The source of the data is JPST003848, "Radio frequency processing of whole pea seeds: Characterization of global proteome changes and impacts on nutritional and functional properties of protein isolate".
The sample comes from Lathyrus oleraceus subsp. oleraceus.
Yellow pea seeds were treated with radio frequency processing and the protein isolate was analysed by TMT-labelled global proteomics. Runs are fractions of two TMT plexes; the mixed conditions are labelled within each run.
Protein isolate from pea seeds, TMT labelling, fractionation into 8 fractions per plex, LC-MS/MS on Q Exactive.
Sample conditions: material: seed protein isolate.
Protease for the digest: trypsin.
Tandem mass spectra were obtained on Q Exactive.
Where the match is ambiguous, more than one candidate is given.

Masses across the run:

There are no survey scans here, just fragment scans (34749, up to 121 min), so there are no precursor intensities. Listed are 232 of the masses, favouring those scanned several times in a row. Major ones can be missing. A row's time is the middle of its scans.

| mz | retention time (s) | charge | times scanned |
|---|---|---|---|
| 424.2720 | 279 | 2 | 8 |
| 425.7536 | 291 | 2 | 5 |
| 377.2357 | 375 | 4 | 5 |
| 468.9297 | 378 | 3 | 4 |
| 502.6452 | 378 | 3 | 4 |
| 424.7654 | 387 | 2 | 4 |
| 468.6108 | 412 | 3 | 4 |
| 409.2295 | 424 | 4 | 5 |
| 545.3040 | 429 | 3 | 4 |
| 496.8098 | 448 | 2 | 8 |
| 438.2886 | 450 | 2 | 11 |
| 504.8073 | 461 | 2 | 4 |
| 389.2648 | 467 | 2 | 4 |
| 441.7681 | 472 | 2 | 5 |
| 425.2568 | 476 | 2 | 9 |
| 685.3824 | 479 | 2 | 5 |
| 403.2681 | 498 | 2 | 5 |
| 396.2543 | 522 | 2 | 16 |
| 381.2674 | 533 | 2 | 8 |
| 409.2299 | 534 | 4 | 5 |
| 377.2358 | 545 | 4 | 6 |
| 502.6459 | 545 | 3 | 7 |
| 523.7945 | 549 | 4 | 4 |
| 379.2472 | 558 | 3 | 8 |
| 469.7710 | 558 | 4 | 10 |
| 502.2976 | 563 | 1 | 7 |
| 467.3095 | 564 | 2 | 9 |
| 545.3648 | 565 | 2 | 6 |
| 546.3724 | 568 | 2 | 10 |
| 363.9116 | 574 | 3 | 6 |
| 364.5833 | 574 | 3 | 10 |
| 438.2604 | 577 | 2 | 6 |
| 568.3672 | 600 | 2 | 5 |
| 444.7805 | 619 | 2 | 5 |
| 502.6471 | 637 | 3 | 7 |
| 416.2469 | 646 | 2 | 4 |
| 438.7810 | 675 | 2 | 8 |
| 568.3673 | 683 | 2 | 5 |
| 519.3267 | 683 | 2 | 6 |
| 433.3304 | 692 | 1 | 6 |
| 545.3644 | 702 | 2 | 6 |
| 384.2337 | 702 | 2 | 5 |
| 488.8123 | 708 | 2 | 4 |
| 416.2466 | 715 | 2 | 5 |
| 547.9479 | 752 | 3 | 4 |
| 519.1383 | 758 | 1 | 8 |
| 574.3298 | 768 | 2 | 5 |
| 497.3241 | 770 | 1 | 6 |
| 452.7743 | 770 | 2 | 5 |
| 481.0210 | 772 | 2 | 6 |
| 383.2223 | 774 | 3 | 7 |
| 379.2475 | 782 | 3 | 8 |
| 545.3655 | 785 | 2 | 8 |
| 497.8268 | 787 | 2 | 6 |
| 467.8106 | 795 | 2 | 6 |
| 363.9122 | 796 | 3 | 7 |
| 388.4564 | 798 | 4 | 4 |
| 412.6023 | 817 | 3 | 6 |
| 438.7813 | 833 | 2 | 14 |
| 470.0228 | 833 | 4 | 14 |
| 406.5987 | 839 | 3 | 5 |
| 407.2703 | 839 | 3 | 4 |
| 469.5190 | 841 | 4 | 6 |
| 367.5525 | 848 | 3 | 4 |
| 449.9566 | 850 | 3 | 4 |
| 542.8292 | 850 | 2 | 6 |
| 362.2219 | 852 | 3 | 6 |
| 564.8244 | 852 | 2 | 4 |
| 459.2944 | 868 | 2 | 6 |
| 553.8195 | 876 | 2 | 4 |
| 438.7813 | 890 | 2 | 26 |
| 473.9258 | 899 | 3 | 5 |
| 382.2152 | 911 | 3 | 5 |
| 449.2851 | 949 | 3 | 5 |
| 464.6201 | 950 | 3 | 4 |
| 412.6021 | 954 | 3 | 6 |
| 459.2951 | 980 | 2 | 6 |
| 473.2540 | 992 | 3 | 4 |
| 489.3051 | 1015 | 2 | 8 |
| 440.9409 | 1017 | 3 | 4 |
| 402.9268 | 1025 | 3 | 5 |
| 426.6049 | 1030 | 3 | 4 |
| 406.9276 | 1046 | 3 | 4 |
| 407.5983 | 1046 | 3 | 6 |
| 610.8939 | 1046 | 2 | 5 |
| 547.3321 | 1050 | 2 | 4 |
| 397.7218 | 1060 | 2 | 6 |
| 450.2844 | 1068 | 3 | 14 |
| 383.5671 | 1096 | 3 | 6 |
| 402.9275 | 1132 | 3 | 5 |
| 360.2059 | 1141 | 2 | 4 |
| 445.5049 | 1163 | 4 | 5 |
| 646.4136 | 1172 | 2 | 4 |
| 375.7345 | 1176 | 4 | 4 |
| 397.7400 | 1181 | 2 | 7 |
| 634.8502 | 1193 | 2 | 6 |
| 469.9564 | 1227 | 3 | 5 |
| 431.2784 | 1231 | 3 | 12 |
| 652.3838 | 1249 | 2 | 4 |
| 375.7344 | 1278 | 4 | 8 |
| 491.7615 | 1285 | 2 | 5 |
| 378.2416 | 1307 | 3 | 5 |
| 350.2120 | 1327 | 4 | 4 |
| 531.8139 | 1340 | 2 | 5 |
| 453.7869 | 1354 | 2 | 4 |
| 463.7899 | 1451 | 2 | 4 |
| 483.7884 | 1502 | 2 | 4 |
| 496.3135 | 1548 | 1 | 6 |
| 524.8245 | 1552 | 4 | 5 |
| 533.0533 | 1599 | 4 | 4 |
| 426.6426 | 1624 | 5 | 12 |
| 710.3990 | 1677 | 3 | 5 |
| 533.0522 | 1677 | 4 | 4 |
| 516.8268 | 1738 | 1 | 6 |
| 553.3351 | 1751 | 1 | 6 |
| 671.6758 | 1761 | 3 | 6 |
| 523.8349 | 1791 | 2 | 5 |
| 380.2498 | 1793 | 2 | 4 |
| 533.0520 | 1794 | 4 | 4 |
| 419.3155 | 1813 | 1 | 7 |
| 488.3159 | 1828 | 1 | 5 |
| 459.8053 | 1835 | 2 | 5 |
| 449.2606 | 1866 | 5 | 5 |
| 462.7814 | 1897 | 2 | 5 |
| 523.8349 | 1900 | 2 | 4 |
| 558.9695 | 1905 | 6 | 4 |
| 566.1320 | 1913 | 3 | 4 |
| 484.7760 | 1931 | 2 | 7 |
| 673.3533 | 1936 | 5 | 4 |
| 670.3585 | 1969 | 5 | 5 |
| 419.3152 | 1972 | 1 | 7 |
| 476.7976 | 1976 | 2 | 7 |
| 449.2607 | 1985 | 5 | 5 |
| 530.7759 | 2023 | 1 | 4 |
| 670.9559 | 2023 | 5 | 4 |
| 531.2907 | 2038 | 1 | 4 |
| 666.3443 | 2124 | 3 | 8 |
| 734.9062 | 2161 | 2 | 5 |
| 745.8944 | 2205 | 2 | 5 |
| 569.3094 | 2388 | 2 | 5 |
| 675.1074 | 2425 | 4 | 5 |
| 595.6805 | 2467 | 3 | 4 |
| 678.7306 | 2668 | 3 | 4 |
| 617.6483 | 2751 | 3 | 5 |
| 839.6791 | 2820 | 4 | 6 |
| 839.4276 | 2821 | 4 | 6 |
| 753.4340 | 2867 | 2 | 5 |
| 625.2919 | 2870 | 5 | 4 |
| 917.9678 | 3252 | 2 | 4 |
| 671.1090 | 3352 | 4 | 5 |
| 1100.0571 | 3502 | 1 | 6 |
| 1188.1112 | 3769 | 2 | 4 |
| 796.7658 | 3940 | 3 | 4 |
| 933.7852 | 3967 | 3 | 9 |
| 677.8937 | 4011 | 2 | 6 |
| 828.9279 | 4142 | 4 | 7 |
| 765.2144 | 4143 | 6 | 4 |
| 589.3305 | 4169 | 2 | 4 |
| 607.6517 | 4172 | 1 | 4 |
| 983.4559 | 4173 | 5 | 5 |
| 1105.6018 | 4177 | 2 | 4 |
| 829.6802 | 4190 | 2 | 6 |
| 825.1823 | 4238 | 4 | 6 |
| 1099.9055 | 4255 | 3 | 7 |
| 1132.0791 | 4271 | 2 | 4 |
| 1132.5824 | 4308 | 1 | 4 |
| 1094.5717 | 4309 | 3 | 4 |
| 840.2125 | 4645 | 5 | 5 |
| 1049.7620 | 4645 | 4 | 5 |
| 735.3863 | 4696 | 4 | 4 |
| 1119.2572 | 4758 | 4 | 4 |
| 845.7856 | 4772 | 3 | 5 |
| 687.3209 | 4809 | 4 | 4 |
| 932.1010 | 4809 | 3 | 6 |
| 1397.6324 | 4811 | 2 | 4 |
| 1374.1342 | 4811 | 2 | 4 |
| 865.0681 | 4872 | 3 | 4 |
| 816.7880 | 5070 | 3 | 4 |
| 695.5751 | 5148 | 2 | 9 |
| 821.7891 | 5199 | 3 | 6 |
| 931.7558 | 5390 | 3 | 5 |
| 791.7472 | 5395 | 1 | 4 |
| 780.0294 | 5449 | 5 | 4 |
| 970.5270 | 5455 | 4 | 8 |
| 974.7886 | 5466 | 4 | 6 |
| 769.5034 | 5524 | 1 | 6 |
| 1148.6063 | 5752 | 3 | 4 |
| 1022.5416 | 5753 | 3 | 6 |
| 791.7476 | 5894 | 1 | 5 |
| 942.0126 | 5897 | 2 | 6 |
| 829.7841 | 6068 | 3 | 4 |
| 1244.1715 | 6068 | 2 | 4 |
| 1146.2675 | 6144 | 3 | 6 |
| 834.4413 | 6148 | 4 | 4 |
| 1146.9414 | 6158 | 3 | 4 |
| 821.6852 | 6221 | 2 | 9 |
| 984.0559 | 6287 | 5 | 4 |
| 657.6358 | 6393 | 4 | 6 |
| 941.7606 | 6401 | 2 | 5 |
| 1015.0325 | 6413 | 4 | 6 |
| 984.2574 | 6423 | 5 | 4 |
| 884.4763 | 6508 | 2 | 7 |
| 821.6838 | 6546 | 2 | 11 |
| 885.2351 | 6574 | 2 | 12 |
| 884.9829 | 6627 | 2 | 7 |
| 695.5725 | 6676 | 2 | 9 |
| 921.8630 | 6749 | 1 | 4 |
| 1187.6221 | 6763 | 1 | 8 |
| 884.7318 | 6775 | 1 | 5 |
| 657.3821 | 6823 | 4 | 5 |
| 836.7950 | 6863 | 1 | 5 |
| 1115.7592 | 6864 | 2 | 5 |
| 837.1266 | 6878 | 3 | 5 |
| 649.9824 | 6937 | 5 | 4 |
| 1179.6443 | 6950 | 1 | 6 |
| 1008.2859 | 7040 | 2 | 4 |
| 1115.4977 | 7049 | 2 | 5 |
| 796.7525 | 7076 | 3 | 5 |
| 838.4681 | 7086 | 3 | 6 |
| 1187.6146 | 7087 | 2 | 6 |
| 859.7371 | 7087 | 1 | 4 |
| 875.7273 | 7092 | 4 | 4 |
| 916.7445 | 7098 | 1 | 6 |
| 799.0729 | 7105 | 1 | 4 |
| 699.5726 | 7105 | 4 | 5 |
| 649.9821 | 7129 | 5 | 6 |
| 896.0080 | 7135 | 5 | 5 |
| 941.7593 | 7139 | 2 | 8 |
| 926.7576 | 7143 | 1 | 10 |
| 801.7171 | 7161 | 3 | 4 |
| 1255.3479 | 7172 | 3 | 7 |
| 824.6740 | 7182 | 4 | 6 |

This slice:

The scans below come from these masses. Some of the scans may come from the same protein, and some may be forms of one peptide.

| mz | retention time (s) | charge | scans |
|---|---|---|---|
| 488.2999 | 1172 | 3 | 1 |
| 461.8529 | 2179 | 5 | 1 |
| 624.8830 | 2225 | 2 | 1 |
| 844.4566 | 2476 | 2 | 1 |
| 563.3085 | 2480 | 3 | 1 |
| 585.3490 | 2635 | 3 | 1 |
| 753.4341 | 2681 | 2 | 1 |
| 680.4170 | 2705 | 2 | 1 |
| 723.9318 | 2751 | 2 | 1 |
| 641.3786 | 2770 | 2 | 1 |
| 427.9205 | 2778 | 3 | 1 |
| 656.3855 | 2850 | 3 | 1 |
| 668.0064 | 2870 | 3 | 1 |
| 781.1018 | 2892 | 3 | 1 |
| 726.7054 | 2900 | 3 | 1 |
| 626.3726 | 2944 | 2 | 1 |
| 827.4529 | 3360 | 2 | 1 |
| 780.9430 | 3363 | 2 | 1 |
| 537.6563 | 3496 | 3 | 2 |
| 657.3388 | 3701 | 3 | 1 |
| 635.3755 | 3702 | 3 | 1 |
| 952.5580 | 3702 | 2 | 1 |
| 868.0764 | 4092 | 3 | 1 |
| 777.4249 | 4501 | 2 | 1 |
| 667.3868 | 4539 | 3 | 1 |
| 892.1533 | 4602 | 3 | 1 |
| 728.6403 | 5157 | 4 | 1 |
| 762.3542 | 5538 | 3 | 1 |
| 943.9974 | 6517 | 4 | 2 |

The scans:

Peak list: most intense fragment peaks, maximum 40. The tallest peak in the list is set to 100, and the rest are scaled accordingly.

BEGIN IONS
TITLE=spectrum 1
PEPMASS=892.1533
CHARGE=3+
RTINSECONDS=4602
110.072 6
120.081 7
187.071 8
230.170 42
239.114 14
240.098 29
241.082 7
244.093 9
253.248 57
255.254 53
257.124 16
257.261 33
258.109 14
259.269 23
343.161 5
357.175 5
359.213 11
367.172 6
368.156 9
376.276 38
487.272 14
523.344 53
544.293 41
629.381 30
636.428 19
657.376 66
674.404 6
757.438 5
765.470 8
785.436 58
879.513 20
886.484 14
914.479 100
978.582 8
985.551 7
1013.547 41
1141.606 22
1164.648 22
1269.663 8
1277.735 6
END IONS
Shortlist:
- (+229.16)-EQGIQEVQQQIGEVNEIFK(+229.16) [0.99]
Fragment ions: imm F at 120.081, int(GE) at 187.071, tag ion at 230.170, int(QE-H2O) at 240.098, int(NE) at 244.093, int(QQ) at 257.124, int(QE) at 258.109, int(EVN) at 343.161, int(QEV) at 357.175, b1 at 359.213, y1 at 376.276, b2 at 487.272, y2 at 523.344, b3 at 544.293, a4 at 629.381, y3 at 636.428, b4 at 657.376, a5 at 757.438, y4 at 765.470, b5 at 785.436, y5 at 879.513, precursor-NH3^3 at 886.484, b6 at 914.479, y6 at 978.582, a7 at 985.551, b7 at 1013.547, b8 at 1141.606, y8 at 1164.648, b9 at 1269.663, y9 at 1277.735

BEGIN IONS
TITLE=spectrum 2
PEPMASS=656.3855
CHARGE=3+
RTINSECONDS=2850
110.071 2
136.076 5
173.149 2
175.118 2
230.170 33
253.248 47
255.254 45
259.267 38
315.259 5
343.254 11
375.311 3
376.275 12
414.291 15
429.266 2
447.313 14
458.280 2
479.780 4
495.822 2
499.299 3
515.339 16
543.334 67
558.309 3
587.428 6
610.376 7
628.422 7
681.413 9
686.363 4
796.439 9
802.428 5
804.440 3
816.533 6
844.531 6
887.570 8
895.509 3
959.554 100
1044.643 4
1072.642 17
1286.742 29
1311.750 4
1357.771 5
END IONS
Shortlist:
- (+229.16)-K(+229.16)AGEDLVDAYAK(+229.16) [0.99]
Fragment ions: imm Y at 136.076, tag ion at 230.170, y1 at 376.275, y2 at 447.313, b1 at 587.428, y3 at 610.376, y4 at 681.413, y5 at 796.439, a4 at 816.533, b4 at 844.531, y6 at 895.509, b5 at 959.554, a6 at 1044.643, b6 at 1072.642, b8 at 1286.742, b9 at 1357.771

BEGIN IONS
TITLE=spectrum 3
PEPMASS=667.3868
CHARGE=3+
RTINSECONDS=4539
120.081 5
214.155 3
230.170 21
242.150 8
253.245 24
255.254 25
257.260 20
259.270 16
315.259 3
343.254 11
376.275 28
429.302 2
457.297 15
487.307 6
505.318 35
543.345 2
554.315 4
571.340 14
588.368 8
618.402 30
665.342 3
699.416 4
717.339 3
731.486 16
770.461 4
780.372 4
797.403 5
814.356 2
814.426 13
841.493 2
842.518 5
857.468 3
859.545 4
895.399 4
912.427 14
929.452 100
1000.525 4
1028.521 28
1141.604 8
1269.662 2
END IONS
Shortlist:
- (+229.16)-LNNQDDVLQLLEK(+229.16) [0.99]
Fragment ions: int(LQ-CO) at 214.155, tag ion at 230.170, int(LQ) at 242.150, a1 at 315.259, b1 at 343.254, y1 at 376.275, a2 at 429.302, b2 at 457.297, y2-H2O at 487.307, y2 at 505.318, a3 at 543.345, b3-NH3 at 554.315, b3 at 571.340, y3 at 618.402, y4 at 731.486, b5-NH3 at 797.403, b5 at 814.426, y5-NH3 at 842.518, y5 at 859.545, b6-NH3 at 912.427, b6 at 929.452, a7 at 1000.525, b7 at 1028.521, b8 at 1141.604, b9 at 1269.662

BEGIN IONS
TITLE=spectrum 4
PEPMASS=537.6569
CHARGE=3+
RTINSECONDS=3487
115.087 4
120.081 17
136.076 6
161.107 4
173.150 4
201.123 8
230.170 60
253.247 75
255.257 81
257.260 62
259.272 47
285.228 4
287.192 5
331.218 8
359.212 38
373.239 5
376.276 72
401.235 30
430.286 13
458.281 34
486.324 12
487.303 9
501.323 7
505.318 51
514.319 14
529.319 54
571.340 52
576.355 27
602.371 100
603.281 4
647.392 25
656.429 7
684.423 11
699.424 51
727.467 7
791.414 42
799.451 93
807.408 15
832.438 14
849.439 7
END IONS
Shortlist:
- (+229.16)-GNLGIDLPPEK(+229.16) [0.99]
Fragment ions: tag ion at 230.170, b1 at 287.192, a2 at 373.239, y1 at 376.276, b2 at 401.235, a3 at 486.324, y2-H2O at 487.303, y2 at 505.318, b3 at 514.319, b4 at 571.340, y3 at 602.371, a5 at 656.429, b5 at 684.423, y4 at 699.424, b6 at 799.451

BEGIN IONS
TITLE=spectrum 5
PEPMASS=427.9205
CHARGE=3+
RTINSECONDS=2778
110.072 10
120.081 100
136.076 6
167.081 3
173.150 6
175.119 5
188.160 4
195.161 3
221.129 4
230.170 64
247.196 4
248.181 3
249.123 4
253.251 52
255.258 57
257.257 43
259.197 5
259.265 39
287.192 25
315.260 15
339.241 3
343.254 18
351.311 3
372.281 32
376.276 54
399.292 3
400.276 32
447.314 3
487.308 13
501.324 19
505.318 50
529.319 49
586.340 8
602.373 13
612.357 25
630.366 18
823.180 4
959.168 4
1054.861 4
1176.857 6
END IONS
Shortlist:
- (+229.16)-GIETFEK(+229.16) [0.98]
Fragment ions: imm F at 120.081, int(TF-CO) at 221.129, tag ion at 230.170, int(TF) at 249.123, a1 at 259.197, b1 at 287.192, a2 at 372.281, y1 at 376.276, b2 at 400.276, y2-H2O at 487.308, a3 at 501.324, y2 at 505.318, b3 at 529.319, a4 at 602.373, b4-H2O at 612.357, b4 at 630.366

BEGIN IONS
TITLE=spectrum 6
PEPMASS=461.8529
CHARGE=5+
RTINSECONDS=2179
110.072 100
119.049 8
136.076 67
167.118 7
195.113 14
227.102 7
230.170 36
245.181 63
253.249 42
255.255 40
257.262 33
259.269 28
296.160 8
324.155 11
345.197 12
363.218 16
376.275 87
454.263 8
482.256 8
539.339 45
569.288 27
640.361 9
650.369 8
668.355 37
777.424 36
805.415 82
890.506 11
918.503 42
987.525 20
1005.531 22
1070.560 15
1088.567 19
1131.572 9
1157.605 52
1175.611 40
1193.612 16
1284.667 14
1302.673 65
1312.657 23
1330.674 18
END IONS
Shortlist:
- (+229.16)-DHSVHLSTSHLPPEYK(+229.16) [0.99]
Fragment ions: imm H at 110.072, imm Y at 136.076, int(PP-CO) at 167.118, int(PP) at 195.113, int(PE) at 227.102, tag ion at 230.170, int(PPE) at 324.155, b1 at 345.197, y1 at 376.275, a2 at 454.263, b2 at 482.256, y2 at 539.339, b3 at 569.288, a4 at 640.361, y3-H2O at 650.369, b4 at 668.355, a5 at 777.424, b5 at 805.415, a6 at 890.506, b6 at 918.503, b7-H2O at 987.525, b7 at 1005.531, b8-H2O at 1088.567, b9-H2O at 1175.611, b9 at 1193.612, a10 at 1302.673, b10-H2O at 1312.657, b10 at 1330.674

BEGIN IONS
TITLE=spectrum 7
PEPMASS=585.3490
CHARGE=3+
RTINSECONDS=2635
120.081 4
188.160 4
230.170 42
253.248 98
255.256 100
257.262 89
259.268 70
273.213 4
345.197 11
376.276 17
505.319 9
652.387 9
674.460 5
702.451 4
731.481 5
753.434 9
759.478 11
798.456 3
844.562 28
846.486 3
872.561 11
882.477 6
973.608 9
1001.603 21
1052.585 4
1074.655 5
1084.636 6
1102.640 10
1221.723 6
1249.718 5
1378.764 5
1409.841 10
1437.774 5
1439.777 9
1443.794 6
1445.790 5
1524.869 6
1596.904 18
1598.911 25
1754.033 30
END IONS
Relative to scan 5, the neutral mass is about 472.29 Da heavier. Shared peaks include that scan's y1 and y2. Moved by the same mass: scan 5's b1 to 759.478 (b3 here), b2 to 872.561 (b4 here), b3 to 1001.603 (b5 here).
Shortlist:
- (+229.16)-DK(+229.16)GIETFEK(+229.16) [0.99]
Fragment ions: imm F at 120.081, tag ion at 230.170, b1 at 345.197, y1 at 376.276, y2 at 505.319, y3 at 652.387, a2 at 674.460, b2 at 702.451, a3 at 731.481, y4 at 753.434, b3 at 759.478, a4 at 844.562, b4 at 872.561, y5 at 882.477, a5 at 973.608, b5 at 1001.603, y7 at 1052.585, b6-H2O at 1084.636, a7 at 1221.723, b7 at 1249.718, b8 at 1378.764, y8 at 1409.841, precursor at 1754.033

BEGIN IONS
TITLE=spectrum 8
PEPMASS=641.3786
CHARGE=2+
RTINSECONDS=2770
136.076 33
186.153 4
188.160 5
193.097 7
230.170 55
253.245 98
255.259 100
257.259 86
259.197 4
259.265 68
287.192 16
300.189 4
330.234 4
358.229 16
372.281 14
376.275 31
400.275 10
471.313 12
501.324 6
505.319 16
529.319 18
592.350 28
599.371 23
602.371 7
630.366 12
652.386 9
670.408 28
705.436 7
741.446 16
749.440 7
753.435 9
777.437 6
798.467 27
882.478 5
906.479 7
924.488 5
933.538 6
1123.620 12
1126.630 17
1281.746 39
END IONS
Same neutral mass as scan 5, in a different charge state and at about the same time. Shared peaks include scan 5's b1, b2, b3, b4, y1 and y2.
Shortlist:
- (+229.16)-GIETFEK(+229.16) [0.99]
Fragment ions: tag ion at 230.170, a1 at 259.197, b1 at 287.192, a2 at 372.281, y1 at 376.275, b2 at 400.275, a3 at 501.324, y2 at 505.319, b3 at 529.319, a4 at 602.371, b4 at 630.366, y3 at 652.386, a5 at 749.440, y4 at 753.435, b5 at 777.437, y5 at 882.478, b6 at 906.479, precursor at 1281.746

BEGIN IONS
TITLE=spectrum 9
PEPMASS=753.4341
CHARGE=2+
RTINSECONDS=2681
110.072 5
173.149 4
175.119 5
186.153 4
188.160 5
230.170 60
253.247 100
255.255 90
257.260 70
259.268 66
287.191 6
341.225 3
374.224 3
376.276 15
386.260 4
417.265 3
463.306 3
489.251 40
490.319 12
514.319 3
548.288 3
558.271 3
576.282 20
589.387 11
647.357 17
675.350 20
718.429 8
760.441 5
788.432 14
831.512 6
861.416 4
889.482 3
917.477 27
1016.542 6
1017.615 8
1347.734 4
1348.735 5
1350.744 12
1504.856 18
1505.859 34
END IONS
Shortlist:
- (+229.16)-GSDSVLEVNK(+229.16) [0.99]
Fragment ions: tag ion at 230.170, b1 at 287.191, b2 at 374.224, y1 at 376.276, b3 at 489.251, y2 at 490.319, a4 at 548.288, b4-H2O at 558.271, b4 at 576.282, y3 at 589.387, a5 at 647.357, b5 at 675.350, y4 at 718.429, a6 at 760.441, b6 at 788.432, y5 at 831.512, a7 at 889.482, b7 at 917.477, b8 at 1016.542, y7 at 1017.615, precursor at 1505.859

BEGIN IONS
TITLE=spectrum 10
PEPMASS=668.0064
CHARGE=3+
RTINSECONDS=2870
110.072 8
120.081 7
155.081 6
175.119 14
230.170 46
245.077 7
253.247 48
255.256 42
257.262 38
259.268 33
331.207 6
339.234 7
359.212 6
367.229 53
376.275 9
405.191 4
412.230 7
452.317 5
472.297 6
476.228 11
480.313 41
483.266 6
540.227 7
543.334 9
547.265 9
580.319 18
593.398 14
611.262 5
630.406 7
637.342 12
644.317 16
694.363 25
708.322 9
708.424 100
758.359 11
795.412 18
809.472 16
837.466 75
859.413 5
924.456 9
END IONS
Shortlist:
- (+229.16)-HILDEIETGGPAAM(+15.99)M(+15.99)R [0.99]
Fragment ions: imm H at 110.072, int(GP) at 155.081, y1 at 175.119, tag ion at 230.170, int(DE) at 245.077, a1 at 339.234, b1 at 367.229, y3-CH4SO at 405.191, a2 at 452.317, y4-CH4SO at 476.228, b2 at 480.313, y4 at 540.227, y5-CH4SO at 547.265, b3 at 593.398, y5 at 611.262, y6-CH4SO at 644.317, y6 at 708.322, b4 at 708.424, y8-CH4SO at 758.359, a5 at 809.472, b5 at 837.466, y9-CH4SO at 859.413

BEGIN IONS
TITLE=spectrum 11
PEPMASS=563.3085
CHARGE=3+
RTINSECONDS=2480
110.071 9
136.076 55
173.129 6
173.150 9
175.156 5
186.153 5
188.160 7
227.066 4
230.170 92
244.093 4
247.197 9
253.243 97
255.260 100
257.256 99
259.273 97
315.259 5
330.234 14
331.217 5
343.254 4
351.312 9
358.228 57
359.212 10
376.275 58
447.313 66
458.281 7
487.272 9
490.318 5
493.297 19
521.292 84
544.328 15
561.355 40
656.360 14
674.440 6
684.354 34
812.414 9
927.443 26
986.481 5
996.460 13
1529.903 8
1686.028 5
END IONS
Shortlist:
- (+229.16)-QYYQDSLNAK(+229.16) [0.99]
Fragment ions: imm Y at 136.076, tag ion at 230.170, int(QD) at 244.093, a1 at 330.234, b1 at 358.228, y1 at 376.275, y2 at 447.313, a2 at 493.297, b2 at 521.292, y3-NH3 at 544.328, y3 at 561.355, a3 at 656.360, y4 at 674.440, b3 at 684.354, b4 at 812.414, b5 at 927.443, b6-H2O at 996.460

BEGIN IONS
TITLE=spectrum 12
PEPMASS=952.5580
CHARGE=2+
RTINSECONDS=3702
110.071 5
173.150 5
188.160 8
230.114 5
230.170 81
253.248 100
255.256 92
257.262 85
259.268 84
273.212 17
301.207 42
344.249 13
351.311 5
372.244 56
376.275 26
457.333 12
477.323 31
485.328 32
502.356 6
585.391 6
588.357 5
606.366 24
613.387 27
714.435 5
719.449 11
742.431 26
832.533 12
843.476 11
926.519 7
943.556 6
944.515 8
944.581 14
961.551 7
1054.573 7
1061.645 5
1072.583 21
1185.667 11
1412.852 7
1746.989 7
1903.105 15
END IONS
Shortlist:
- (+229.16)-AALQETTQLIETK(+229.16) [0.99]
Fragment ions: int(TQ) at 230.114, tag ion at 230.170, a1 at 273.212, b1 at 301.207, a2 at 344.249, b2 at 372.244, y1 at 376.275, a3 at 457.333, y2 at 477.323, b3 at 485.328, a4 at 585.391, y3-H2O at 588.357, y3 at 606.366, b4 at 613.387, a5 at 714.435, y4 at 719.449, b5 at 742.431, y5 at 832.533, b6 at 843.476, b7-H2O at 926.519, precursor-H2O^2 at 943.556, b8-H2O at 1054.573, y7 at 1061.645, b8 at 1072.583, b9 at 1185.667

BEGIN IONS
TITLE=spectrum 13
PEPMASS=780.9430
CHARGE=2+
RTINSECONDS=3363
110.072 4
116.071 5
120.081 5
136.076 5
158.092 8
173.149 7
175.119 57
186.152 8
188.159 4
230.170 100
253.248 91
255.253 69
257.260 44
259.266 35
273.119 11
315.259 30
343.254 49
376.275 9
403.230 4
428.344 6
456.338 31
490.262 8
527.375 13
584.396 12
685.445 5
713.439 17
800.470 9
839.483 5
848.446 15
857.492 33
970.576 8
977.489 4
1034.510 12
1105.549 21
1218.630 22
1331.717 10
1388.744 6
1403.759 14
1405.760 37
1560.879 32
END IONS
Shortlist:
- (+229.16)-LLAGESGITSIDR [0.99]
Fragment ions: y1-NH3 at 158.092, y1 at 175.119, tag ion at 230.170, y2-NH3 at 273.119, a1 at 315.259, b1 at 343.254, y3 at 403.230, a2 at 428.344, b2 at 456.338, y4 at 490.262, b3 at 527.375, b4 at 584.396, a5 at 685.445, b5 at 713.439, b6 at 800.470, b7-H2O at 839.483, y8 at 848.446, b7 at 857.492, b8 at 970.576, y9 at 977.489, y10 at 1034.510, y11 at 1105.549, y12 at 1218.630, precursor at 1560.879

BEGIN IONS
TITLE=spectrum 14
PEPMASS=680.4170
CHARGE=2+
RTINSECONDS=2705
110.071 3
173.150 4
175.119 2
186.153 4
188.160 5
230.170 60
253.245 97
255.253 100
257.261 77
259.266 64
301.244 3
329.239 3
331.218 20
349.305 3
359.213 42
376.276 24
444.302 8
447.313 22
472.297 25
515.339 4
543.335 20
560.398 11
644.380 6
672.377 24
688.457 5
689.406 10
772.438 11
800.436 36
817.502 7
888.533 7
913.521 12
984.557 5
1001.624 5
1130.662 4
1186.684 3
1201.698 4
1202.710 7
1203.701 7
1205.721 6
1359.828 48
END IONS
Shortlist:
- (+229.16)-ELAEQIAK(+229.16) [0.99]
Fragment ions: tag ion at 230.170, a1 at 331.218, b1 at 359.213, y1 at 376.276, a2 at 444.302, y2 at 447.313, b2 at 472.297, a3 at 515.339, b3 at 543.335, y3 at 560.398, a4 at 644.380, b4 at 672.377, y4 at 688.457, a5 at 772.438, b5 at 800.436, y5 at 817.502, y6 at 888.533, b6 at 913.521, b7 at 984.557, y7 at 1001.624, precursor at 1359.828

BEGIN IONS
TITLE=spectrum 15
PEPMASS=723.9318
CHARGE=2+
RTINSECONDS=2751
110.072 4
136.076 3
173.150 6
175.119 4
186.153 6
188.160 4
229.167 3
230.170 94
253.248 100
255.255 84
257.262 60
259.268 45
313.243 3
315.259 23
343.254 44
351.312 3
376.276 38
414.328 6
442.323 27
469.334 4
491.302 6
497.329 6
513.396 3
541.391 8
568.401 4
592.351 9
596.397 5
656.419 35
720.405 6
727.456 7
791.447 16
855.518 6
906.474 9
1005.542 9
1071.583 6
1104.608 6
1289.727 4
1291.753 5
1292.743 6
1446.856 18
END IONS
Shortlist:
- (+229.16)-LVVDAQTDK(+229.16) [0.99]
Fragment ions: tag ion at 230.170, a1 at 315.259, b1 at 343.254, y1 at 376.276, a2 at 414.328, b2 at 442.323, y2 at 491.302, a3 at 513.396, b3 at 541.391, y3 at 592.351, b4 at 656.419, y4 at 720.405, b5 at 727.456, y5 at 791.447, b6 at 855.518, y6 at 906.474, y7 at 1005.542, b8 at 1071.583, y8 at 1104.608, precursor at 1446.856

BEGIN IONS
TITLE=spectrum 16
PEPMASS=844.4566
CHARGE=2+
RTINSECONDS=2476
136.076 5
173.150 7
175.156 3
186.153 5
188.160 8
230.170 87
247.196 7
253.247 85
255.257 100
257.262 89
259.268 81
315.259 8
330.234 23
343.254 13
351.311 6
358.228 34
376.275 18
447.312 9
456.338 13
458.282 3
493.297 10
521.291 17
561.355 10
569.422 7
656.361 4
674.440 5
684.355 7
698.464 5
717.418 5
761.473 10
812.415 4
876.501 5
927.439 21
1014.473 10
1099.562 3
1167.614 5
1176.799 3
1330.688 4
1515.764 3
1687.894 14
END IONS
The same neutral mass as scan 11, at another charge and at about the same time. The peaks in common include scan 11's b2, b3, b4, b5, y1, y2, y3 and y4.
Shortlist:
- (+229.16)-QYYQDSLNAK(+229.16) [0.99]
Fragment ions: imm Y at 136.076, tag ion at 230.170, a1 at 330.234, b1 at 358.228, y1 at 376.275, y2 at 447.312, a2 at 493.297, b2 at 521.291, y3 at 561.355, a3 at 656.361, y4 at 674.440, b3 at 684.355, y5 at 761.473, b4 at 812.415, y6 at 876.501, b5 at 927.439, b6 at 1014.473, y8 at 1167.614, y9 at 1330.688, precursor at 1687.894

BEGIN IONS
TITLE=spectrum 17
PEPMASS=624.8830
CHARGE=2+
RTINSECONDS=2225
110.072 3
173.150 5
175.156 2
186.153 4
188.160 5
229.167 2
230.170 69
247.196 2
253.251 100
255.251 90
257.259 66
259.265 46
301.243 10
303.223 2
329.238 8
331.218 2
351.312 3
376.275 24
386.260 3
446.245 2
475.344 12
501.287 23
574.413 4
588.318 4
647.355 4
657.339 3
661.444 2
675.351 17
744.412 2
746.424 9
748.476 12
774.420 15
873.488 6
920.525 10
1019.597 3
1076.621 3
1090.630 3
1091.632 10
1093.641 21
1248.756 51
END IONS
Shortlist:
- (+229.16)-VGDSSVVK(+229.16) [0.99]
Fragment ions: tag ion at 230.170, a1 at 301.243, b1 at 329.238, y1 at 376.275, b2 at 386.260, y2 at 475.344, b3 at 501.287, y3 at 574.413, b4 at 588.318, a5 at 647.355, b5-H2O at 657.339, y4 at 661.444, b5 at 675.351, a6 at 746.424, y5 at 748.476, b6 at 774.420, b7 at 873.488, y7 at 920.525, precursor at 1248.756

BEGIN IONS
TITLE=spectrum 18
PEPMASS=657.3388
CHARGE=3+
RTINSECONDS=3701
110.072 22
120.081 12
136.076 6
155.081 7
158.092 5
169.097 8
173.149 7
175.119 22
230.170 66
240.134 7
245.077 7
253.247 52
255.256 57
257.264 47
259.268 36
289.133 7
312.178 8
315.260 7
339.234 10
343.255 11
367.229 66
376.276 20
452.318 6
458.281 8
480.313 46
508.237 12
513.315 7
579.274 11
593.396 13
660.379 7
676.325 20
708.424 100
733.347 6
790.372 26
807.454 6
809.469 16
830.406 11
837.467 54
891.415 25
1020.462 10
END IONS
Compared with scan 10, this peptide measures about 32.00 Da lighter. Shared peaks include that scan's b1, b2, b3, b4, b5 and y1. Shifted by that mass: that scan's y4 to 508.237, y6 to 676.325.
Shortlist:
- (+229.16)-HILDEIETGGPAAMMR [0.99]
Fragment ions: imm H at 110.072, int(GP) at 155.081, y1-NH3 at 158.092, int(PA) at 169.097, y1 at 175.119, tag ion at 230.170, int(PAA) at 240.134, int(DE) at 245.077, y2-NH3 at 289.133, a1 at 339.234, b1 at 367.229, a2 at 452.318, b2 at 480.313, y4 at 508.237, y5 at 579.274, b3 at 593.396, y6 at 676.325, b4 at 708.424, y7 at 733.347, y8 at 790.372, a5 at 809.469, b5 at 837.467, y9 at 891.415, y10 at 1020.462

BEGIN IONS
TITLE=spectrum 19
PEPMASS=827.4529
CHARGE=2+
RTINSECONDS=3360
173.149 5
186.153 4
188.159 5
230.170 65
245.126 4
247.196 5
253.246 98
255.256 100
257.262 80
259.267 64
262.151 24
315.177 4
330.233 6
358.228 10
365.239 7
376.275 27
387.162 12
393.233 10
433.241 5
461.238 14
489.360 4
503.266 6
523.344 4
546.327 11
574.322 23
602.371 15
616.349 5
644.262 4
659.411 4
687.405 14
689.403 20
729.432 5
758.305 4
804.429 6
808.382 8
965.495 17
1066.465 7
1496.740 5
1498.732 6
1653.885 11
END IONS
Shortlist:
- (+229.16)-YWNDEEVLK(+229.16) [0.90]
Fragment ions: tag ion at 230.170, a1 at 365.239, y1 at 376.275, b1 at 393.233, y2 at 489.360, b4 at 808.382, b6 at 1066.465, precursor at 1653.885

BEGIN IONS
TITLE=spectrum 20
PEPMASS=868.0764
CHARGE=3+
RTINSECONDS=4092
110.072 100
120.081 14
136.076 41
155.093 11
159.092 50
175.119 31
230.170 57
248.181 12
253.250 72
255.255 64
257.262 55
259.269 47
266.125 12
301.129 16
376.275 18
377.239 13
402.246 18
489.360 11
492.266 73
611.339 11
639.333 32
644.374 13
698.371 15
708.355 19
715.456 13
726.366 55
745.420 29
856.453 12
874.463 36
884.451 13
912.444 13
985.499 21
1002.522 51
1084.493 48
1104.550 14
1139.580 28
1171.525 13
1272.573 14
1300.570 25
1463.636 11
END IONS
Shortlist:
- (+229.16)-FDFSWGDSEYHQETLENLR [0.99]
Fragment ions: imm H at 110.072, imm F at 120.081, imm Y at 136.076, imm W at 159.092, y1 at 175.119, tag ion at 230.170, int(HQ) at 266.125, int(YH) at 301.129, b1 at 377.239, y3 at 402.246, b2 at 492.266, a3 at 611.339, b3 at 639.333, y5 at 644.374, a4 at 698.371, b4-H2O at 708.355, b4 at 726.366, y6 at 745.420, y7-H2O at 856.453, y7 at 874.463, a5 at 884.451, b5 at 912.444, y8-NH3 at 985.499, y8 at 1002.522, b7 at 1084.493, y9 at 1139.580, b8 at 1171.525, a9 at 1272.573, b9 at 1300.570, b10 at 1463.636

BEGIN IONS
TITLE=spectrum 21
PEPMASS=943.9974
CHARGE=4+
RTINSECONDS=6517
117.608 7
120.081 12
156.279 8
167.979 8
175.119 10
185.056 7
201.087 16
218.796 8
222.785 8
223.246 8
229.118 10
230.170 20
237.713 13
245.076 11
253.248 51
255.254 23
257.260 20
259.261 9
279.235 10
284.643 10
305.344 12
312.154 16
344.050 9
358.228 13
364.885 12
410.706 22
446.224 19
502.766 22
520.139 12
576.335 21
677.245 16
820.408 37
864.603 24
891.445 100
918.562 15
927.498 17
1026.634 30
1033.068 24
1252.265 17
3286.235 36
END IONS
Shortlist: unidentified

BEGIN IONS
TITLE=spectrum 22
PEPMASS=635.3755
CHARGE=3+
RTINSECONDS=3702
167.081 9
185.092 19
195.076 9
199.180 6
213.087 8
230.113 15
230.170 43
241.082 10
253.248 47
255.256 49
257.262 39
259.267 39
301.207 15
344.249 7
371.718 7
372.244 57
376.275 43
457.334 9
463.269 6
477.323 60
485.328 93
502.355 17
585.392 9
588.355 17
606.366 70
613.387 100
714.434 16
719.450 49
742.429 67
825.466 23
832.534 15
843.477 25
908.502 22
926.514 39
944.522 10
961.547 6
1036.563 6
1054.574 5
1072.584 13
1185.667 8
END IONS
Same neutral mass as scan 12, at another charge and at about the same time. Shared peaks include that scan's b6, b8, b9, y1, y2, y3, y4 and y5.
Shortlist:
- (+229.16)-AALQETTQLIETK(+229.16) [0.99]
Fragment ions: int(TQ) at 230.113, tag ion at 230.170, b1 at 301.207, a2 at 344.249, b2 at 372.244, y1 at 376.275, a3 at 457.334, y2 at 477.323, b3 at 485.328, a4 at 585.392, y3-H2O at 588.355, y3 at 606.366, b4 at 613.387, a5 at 714.434, y4 at 719.450, b5 at 742.429, b6-H2O at 825.466, y5 at 832.534, b6 at 843.477, b7-H2O at 926.514, b7 at 944.522, b8-H2O at 1054.574, b8 at 1072.584, b9 at 1185.667

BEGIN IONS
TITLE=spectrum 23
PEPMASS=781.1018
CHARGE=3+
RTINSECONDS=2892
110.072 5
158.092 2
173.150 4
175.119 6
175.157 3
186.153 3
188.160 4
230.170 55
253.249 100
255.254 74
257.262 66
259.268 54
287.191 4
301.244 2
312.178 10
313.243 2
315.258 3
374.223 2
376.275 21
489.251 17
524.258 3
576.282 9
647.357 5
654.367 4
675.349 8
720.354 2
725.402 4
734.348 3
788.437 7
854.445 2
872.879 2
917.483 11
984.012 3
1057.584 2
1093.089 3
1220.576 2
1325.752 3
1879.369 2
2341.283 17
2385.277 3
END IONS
Against scan 9, the neutral mass is about 835.43 Da heavier. The peaks in common include that scan's b1, b2, b3, b4, b5, b6, b7 and y1. Shifted by that mass: that scan's y2 to 1325.752 (y7 here).
Shortlist:
- (+229.16)-GSDSVLEVNK(+229.16)EAYDK(+229.16) [0.99]
Fragment ions: tag ion at 230.170, b1 at 287.191, b2 at 374.223, y1 at 376.275, b3 at 489.251, b4 at 576.282, a5 at 647.357, y3 at 654.367, b5 at 675.349, y4 at 725.402, b6 at 788.437, y5 at 854.445, b7 at 917.483, y7 at 1325.752, precursor at 2341.283

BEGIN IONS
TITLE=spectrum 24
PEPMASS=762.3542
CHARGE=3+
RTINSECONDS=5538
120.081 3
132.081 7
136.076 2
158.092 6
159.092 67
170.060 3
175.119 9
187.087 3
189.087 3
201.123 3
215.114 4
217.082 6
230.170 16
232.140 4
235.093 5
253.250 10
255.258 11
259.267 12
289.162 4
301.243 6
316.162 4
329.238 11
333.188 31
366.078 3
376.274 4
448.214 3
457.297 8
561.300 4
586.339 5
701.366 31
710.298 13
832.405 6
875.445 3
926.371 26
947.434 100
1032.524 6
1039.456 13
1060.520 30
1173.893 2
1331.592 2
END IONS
Shortlist:
- [+229.1629]-VQEDMDLWLSEC[+45.9877]IDTGR [0.90]
Fragment ions: y1-NH3 at 158.092, imm W at 159.092, y1 at 175.119, int(SE-CO) at 189.087, int(LS) at 201.123, y2-NH3 at 215.114, int(SE) at 217.082, tag ion at 230.170, y2 at 232.140, a1 at 301.243, y3-NH3 at 316.162, b1 at 329.238, y3 at 333.188, int(SEC[+45.9877]) at 366.078, y4 at 448.214, b2 at 457.297, y5 at 561.300, b3 at 586.339, b4 at 701.366, y6 at 710.298, b5 at 832.405, y8 at 926.371, b6 at 947.434, a7 at 1032.524, y9 at 1039.456, b7 at 1060.520

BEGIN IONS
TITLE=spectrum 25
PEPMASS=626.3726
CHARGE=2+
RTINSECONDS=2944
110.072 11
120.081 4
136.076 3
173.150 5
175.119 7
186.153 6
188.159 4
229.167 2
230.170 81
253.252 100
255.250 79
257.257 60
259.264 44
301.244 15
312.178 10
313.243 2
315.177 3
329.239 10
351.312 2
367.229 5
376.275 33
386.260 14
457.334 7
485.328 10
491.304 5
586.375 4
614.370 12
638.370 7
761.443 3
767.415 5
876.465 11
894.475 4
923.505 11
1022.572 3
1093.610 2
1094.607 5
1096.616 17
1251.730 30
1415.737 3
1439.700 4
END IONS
Shortlist:
- (+229.16)-VGVEFDK(+229.16) [0.99]
Fragment ions: imm F at 120.081, tag ion at 230.170, a1 at 301.244, b1 at 329.239, y1 at 376.275, b2 at 386.260, a3 at 457.334, b3 at 485.328, y2 at 491.304, a4 at 586.375, b4 at 614.370, y3 at 638.370, b5 at 761.443, y4 at 767.415, b6 at 876.465, y6 at 923.505, precursor at 1251.730

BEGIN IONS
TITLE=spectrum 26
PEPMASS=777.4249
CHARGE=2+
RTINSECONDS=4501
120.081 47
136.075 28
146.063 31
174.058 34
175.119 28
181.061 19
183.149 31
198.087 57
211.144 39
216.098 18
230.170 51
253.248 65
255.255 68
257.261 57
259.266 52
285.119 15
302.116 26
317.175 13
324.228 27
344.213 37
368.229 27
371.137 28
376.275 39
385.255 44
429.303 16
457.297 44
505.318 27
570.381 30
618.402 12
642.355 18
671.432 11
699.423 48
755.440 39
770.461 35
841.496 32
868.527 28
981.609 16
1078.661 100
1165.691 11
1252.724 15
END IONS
Shortlist:
- (+42.01)-MQSSPLLLQEPIR [0.99]
Fragment ions: a1 at 146.063, b1 at 174.058, y1 at 175.119, b2 at 302.116, int(PLL) at 324.228, y3-NH3 at 368.229, b3-H2O at 371.137, y3 at 385.255, y5 at 642.355, y6 at 755.440, y7 at 868.527, y8 at 981.609, y9 at 1078.661, y10 at 1165.691, y11 at 1252.724

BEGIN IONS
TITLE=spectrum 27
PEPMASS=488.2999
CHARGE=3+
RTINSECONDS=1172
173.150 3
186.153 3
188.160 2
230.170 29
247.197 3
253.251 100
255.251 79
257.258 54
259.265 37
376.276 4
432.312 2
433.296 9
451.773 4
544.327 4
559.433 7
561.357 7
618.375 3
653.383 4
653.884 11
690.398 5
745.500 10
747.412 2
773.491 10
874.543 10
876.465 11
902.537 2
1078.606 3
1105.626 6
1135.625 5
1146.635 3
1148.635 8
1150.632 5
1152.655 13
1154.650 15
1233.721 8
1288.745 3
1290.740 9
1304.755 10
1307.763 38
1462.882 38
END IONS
Shortlist:
- (+229.16)-K(+229.16)GEEQGK(+229.16) [0.90]
Fragment ions: tag ion at 230.170, y1 at 376.276, y2 at 433.296, b4^2 at 451.773, y3-NH3 at 544.327, a1 at 559.433, y3 at 561.357, y4 at 690.398, a3 at 745.500, b3 at 773.491, a4 at 874.543, y6 at 876.465, b4 at 902.537, precursor at 1462.882

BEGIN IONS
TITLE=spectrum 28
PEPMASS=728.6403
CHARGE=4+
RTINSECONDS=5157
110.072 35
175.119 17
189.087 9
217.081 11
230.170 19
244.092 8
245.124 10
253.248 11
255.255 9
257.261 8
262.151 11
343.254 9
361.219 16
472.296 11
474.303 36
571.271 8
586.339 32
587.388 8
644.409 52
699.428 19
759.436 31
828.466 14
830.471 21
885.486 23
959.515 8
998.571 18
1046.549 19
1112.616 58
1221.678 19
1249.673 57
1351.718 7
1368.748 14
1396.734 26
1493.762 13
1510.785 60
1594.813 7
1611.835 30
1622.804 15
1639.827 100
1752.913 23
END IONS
Shortlist:
- (+229.16)-IENIEGLNHFNEILSEADGIIVSR [0.99]
Fragment ions: imm H at 110.072, y1 at 175.119, int(SE-CO) at 189.087, int(SE) at 217.081, tag ion at 230.170, int(EN) at 244.092, y2-NH3 at 245.124, y2 at 262.151, b1 at 343.254, y3 at 361.219, b2 at 472.296, y4 at 474.303, b3 at 586.339, y5 at 587.388, y6 at 644.409, b4 at 699.428, y7 at 759.436, b5 at 828.466, y8 at 830.471, b6 at 885.486, y9 at 959.515, b7 at 998.571, y10 at 1046.549, b8 at 1112.616, a9 at 1221.678, b9 at 1249.673, a10 at 1368.748, b10 at 1396.734, b11-NH3 at 1493.762, b11 at 1510.785, a12 at 1611.835, b12-NH3 at 1622.804, b12 at 1639.827, b13 at 1752.913

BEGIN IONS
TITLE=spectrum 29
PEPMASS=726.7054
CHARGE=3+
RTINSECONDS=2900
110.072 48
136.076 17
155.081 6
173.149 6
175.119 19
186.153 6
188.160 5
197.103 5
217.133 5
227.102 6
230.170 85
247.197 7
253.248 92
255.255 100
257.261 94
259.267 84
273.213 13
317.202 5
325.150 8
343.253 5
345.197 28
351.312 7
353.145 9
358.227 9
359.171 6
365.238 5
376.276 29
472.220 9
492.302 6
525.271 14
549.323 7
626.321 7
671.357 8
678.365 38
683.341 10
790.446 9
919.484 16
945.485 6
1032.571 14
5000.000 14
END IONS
Shortlist:
- (+229.16)-YVGEPM(+15.99)SHLESIASSAVR [0.90]
Fragment ions: imm H at 110.072, imm Y at 136.076, y1 at 175.119, tag ion at 230.170, a1 at 365.238, b2 at 492.302, b3 at 549.323, b4 at 678.365, y8 at 790.446, y9 at 919.484, b7-CH4SO at 945.485, y10 at 1032.571

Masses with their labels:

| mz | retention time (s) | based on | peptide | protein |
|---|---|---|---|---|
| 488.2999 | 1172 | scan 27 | (+229.16)-K(+229.16)GEEQGK(+229.16) | Glutathione reductase, cytosolic (Q43621) |
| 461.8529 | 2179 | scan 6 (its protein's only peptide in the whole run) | (+229.16)-DHSVHLSTSHLPPEYK(+229.16) | DUF985 domain-containing protein (A0A9D4X603) (rests on one peptide) |
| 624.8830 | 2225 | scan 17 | (+229.16)-VGDSSVVK(+229.16) | Pyruvate kinase (A0A9D5A6L6) |
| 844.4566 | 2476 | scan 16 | (+229.16)-QYYQDSLNAK(+229.16) | Serine protease eda2 (A0A9D4XE43) |
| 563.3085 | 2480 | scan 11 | (+229.16)-QYYQDSLNAK(+229.16) | Serine protease eda2 (A0A9D4XE43) |
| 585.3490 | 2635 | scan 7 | (+229.16)-DK(+229.16)GIETFEK(+229.16) | VOC domain-containing protein (A0A9D4XQY0) |
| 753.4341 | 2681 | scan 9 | (+229.16)-GSDSVLEVNK(+229.16) | Phytocyanin domain-containing protein (A0A9D4XKN2) |
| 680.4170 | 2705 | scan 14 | (+229.16)-ELAEQIAK(+229.16) | STI1/HOP DP domain-containing protein (A0A9D4X3A9) |
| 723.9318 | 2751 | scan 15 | (+229.16)-LVVDAQTDK(+229.16) | Glutathione reductase, cytosolic (Q43621) |
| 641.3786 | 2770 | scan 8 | (+229.16)-GIETFEK(+229.16) | VOC domain-containing protein (A0A9D4XQY0) |
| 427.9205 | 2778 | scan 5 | (+229.16)-GIETFEK(+229.16) | VOC domain-containing protein (A0A9D4XQY0) |
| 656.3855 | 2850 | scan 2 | (+229.16)-K(+229.16)AGEDLVDAYAK(+229.16) | Serine protease eda2 (A0A9D4XE43) |
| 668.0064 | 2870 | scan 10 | (+229.16)-HILDEIETGGPAAM(+15.99)M(+15.99)R | STI1/HOP DP domain-containing protein (A0A9D4X3A9) |
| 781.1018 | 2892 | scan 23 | (+229.16)-GSDSVLEVNK(+229.16)EAYDK(+229.16) | Phytocyanin domain-containing protein (A0A9D4XKN2) |
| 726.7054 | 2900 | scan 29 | (+229.16)-YVGEPM(+15.99)SHLESIASSAVR | Pyruvate kinase (A0A9D5A6L6) |
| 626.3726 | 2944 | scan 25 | (+229.16)-VGVEFDK(+229.16) | Glutathione reductase, cytosolic (Q43621) |
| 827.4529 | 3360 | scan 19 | (+229.16)-YWNDEEVLK(+229.16) | STI1/HOP DP domain-containing protein (A0A9D4X3A9) |
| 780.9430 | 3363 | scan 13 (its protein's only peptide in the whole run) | (+229.16)-LLAGESGITSIDR | 3-oxoacyl-[acyl-carrier-protein] synthase I, chloroplastic (A0A9D4VL38) (rests on one peptide) |
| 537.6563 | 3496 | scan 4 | (+229.16)-GNLGIDLPPEK(+229.16) | Pyruvate kinase (A0A9D5A6L6) |
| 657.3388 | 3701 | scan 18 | (+229.16)-HILDEIETGGPAAMMR | STI1/HOP DP domain-containing protein (A0A9D4X3A9) |
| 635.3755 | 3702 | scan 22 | (+229.16)-AALQETTQLIETK(+229.16) | Serine protease eda2 (A0A9D4XE43) |
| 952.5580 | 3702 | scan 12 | (+229.16)-AALQETTQLIETK(+229.16) | Serine protease eda2 (A0A9D4XE43) |
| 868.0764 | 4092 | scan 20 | (+229.16)-FDFSWGDSEYHQETLENLR | Pyruvate kinase (A0A9D5A6L6) |
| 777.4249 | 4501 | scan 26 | (+42.01)-MQSSPLLLQEPIR | Pyruvate kinase (A0A9D5A6L6) |
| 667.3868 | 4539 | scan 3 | (+229.16)-LNNQDDVLQLLEK(+229.16) | STI1/HOP DP domain-containing protein (A0A9D4X3A9) |
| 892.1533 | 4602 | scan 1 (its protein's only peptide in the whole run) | (+229.16)-EQGIQEVQQQIGEVNEIFK(+229.16) | Syntaxin-24 (A0A9D4YI97) (rests on one peptide) |
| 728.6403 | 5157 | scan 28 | (+229.16)-IENIEGLNHFNEILSEADGIIVSR | Pyruvate kinase (A0A9D5A6L6) |
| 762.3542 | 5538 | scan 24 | [+229.1629]-VQEDMDLWLSEC[+45.9877]IDTGR | Serine protease eda2 (A0A9D4XE43) |
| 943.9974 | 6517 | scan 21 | unassigned | - |

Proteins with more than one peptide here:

- Scans 2, 11, 12, 16, 22 and 24: 4 peptides of Serine protease eda2 (KIW84_042964, A0A9D4XE43). These scans cover residues 151-160, 226-238, 290-301 and 468-484 of its 487 residues.
- Scans 3, 10, 14, 18 and 19: 4 peptides of STI1/HOP DP domain-containing protein (KIW84_056463, A0A9D4X3A9). These scans cover residues 66-73, 165-189 and 331-343 of its 347 residues.
- Scans 4, 17, 20, 26, 28 and 29: 6 peptides of Pyruvate kinase (KIW84_064783, A0A9D5A6L6). These scans cover residues 1-13, 59-77, 256-290, 385-402 and 513-520 of its 526 residues.
- Scans 5, 7 and 8: 2 peptides of VOC domain-containing protein (KIW84_046429, A0A9D4XQY0). These scans cover residues 121-129 of its 193 residues.
- Scans 9 and 23: 2 peptides of Phytocyanin domain-containing protein (KIW84_044265, A0A9D4XKN2). These scans cover residues 60-74 of its 245 residues.
- Scans 15, 25 and 27: 3 peptides of Glutathione reductase, cytosolic (Q43621). These scans cover residues 15-21, 309-315 and 425-433 of its 498 residues.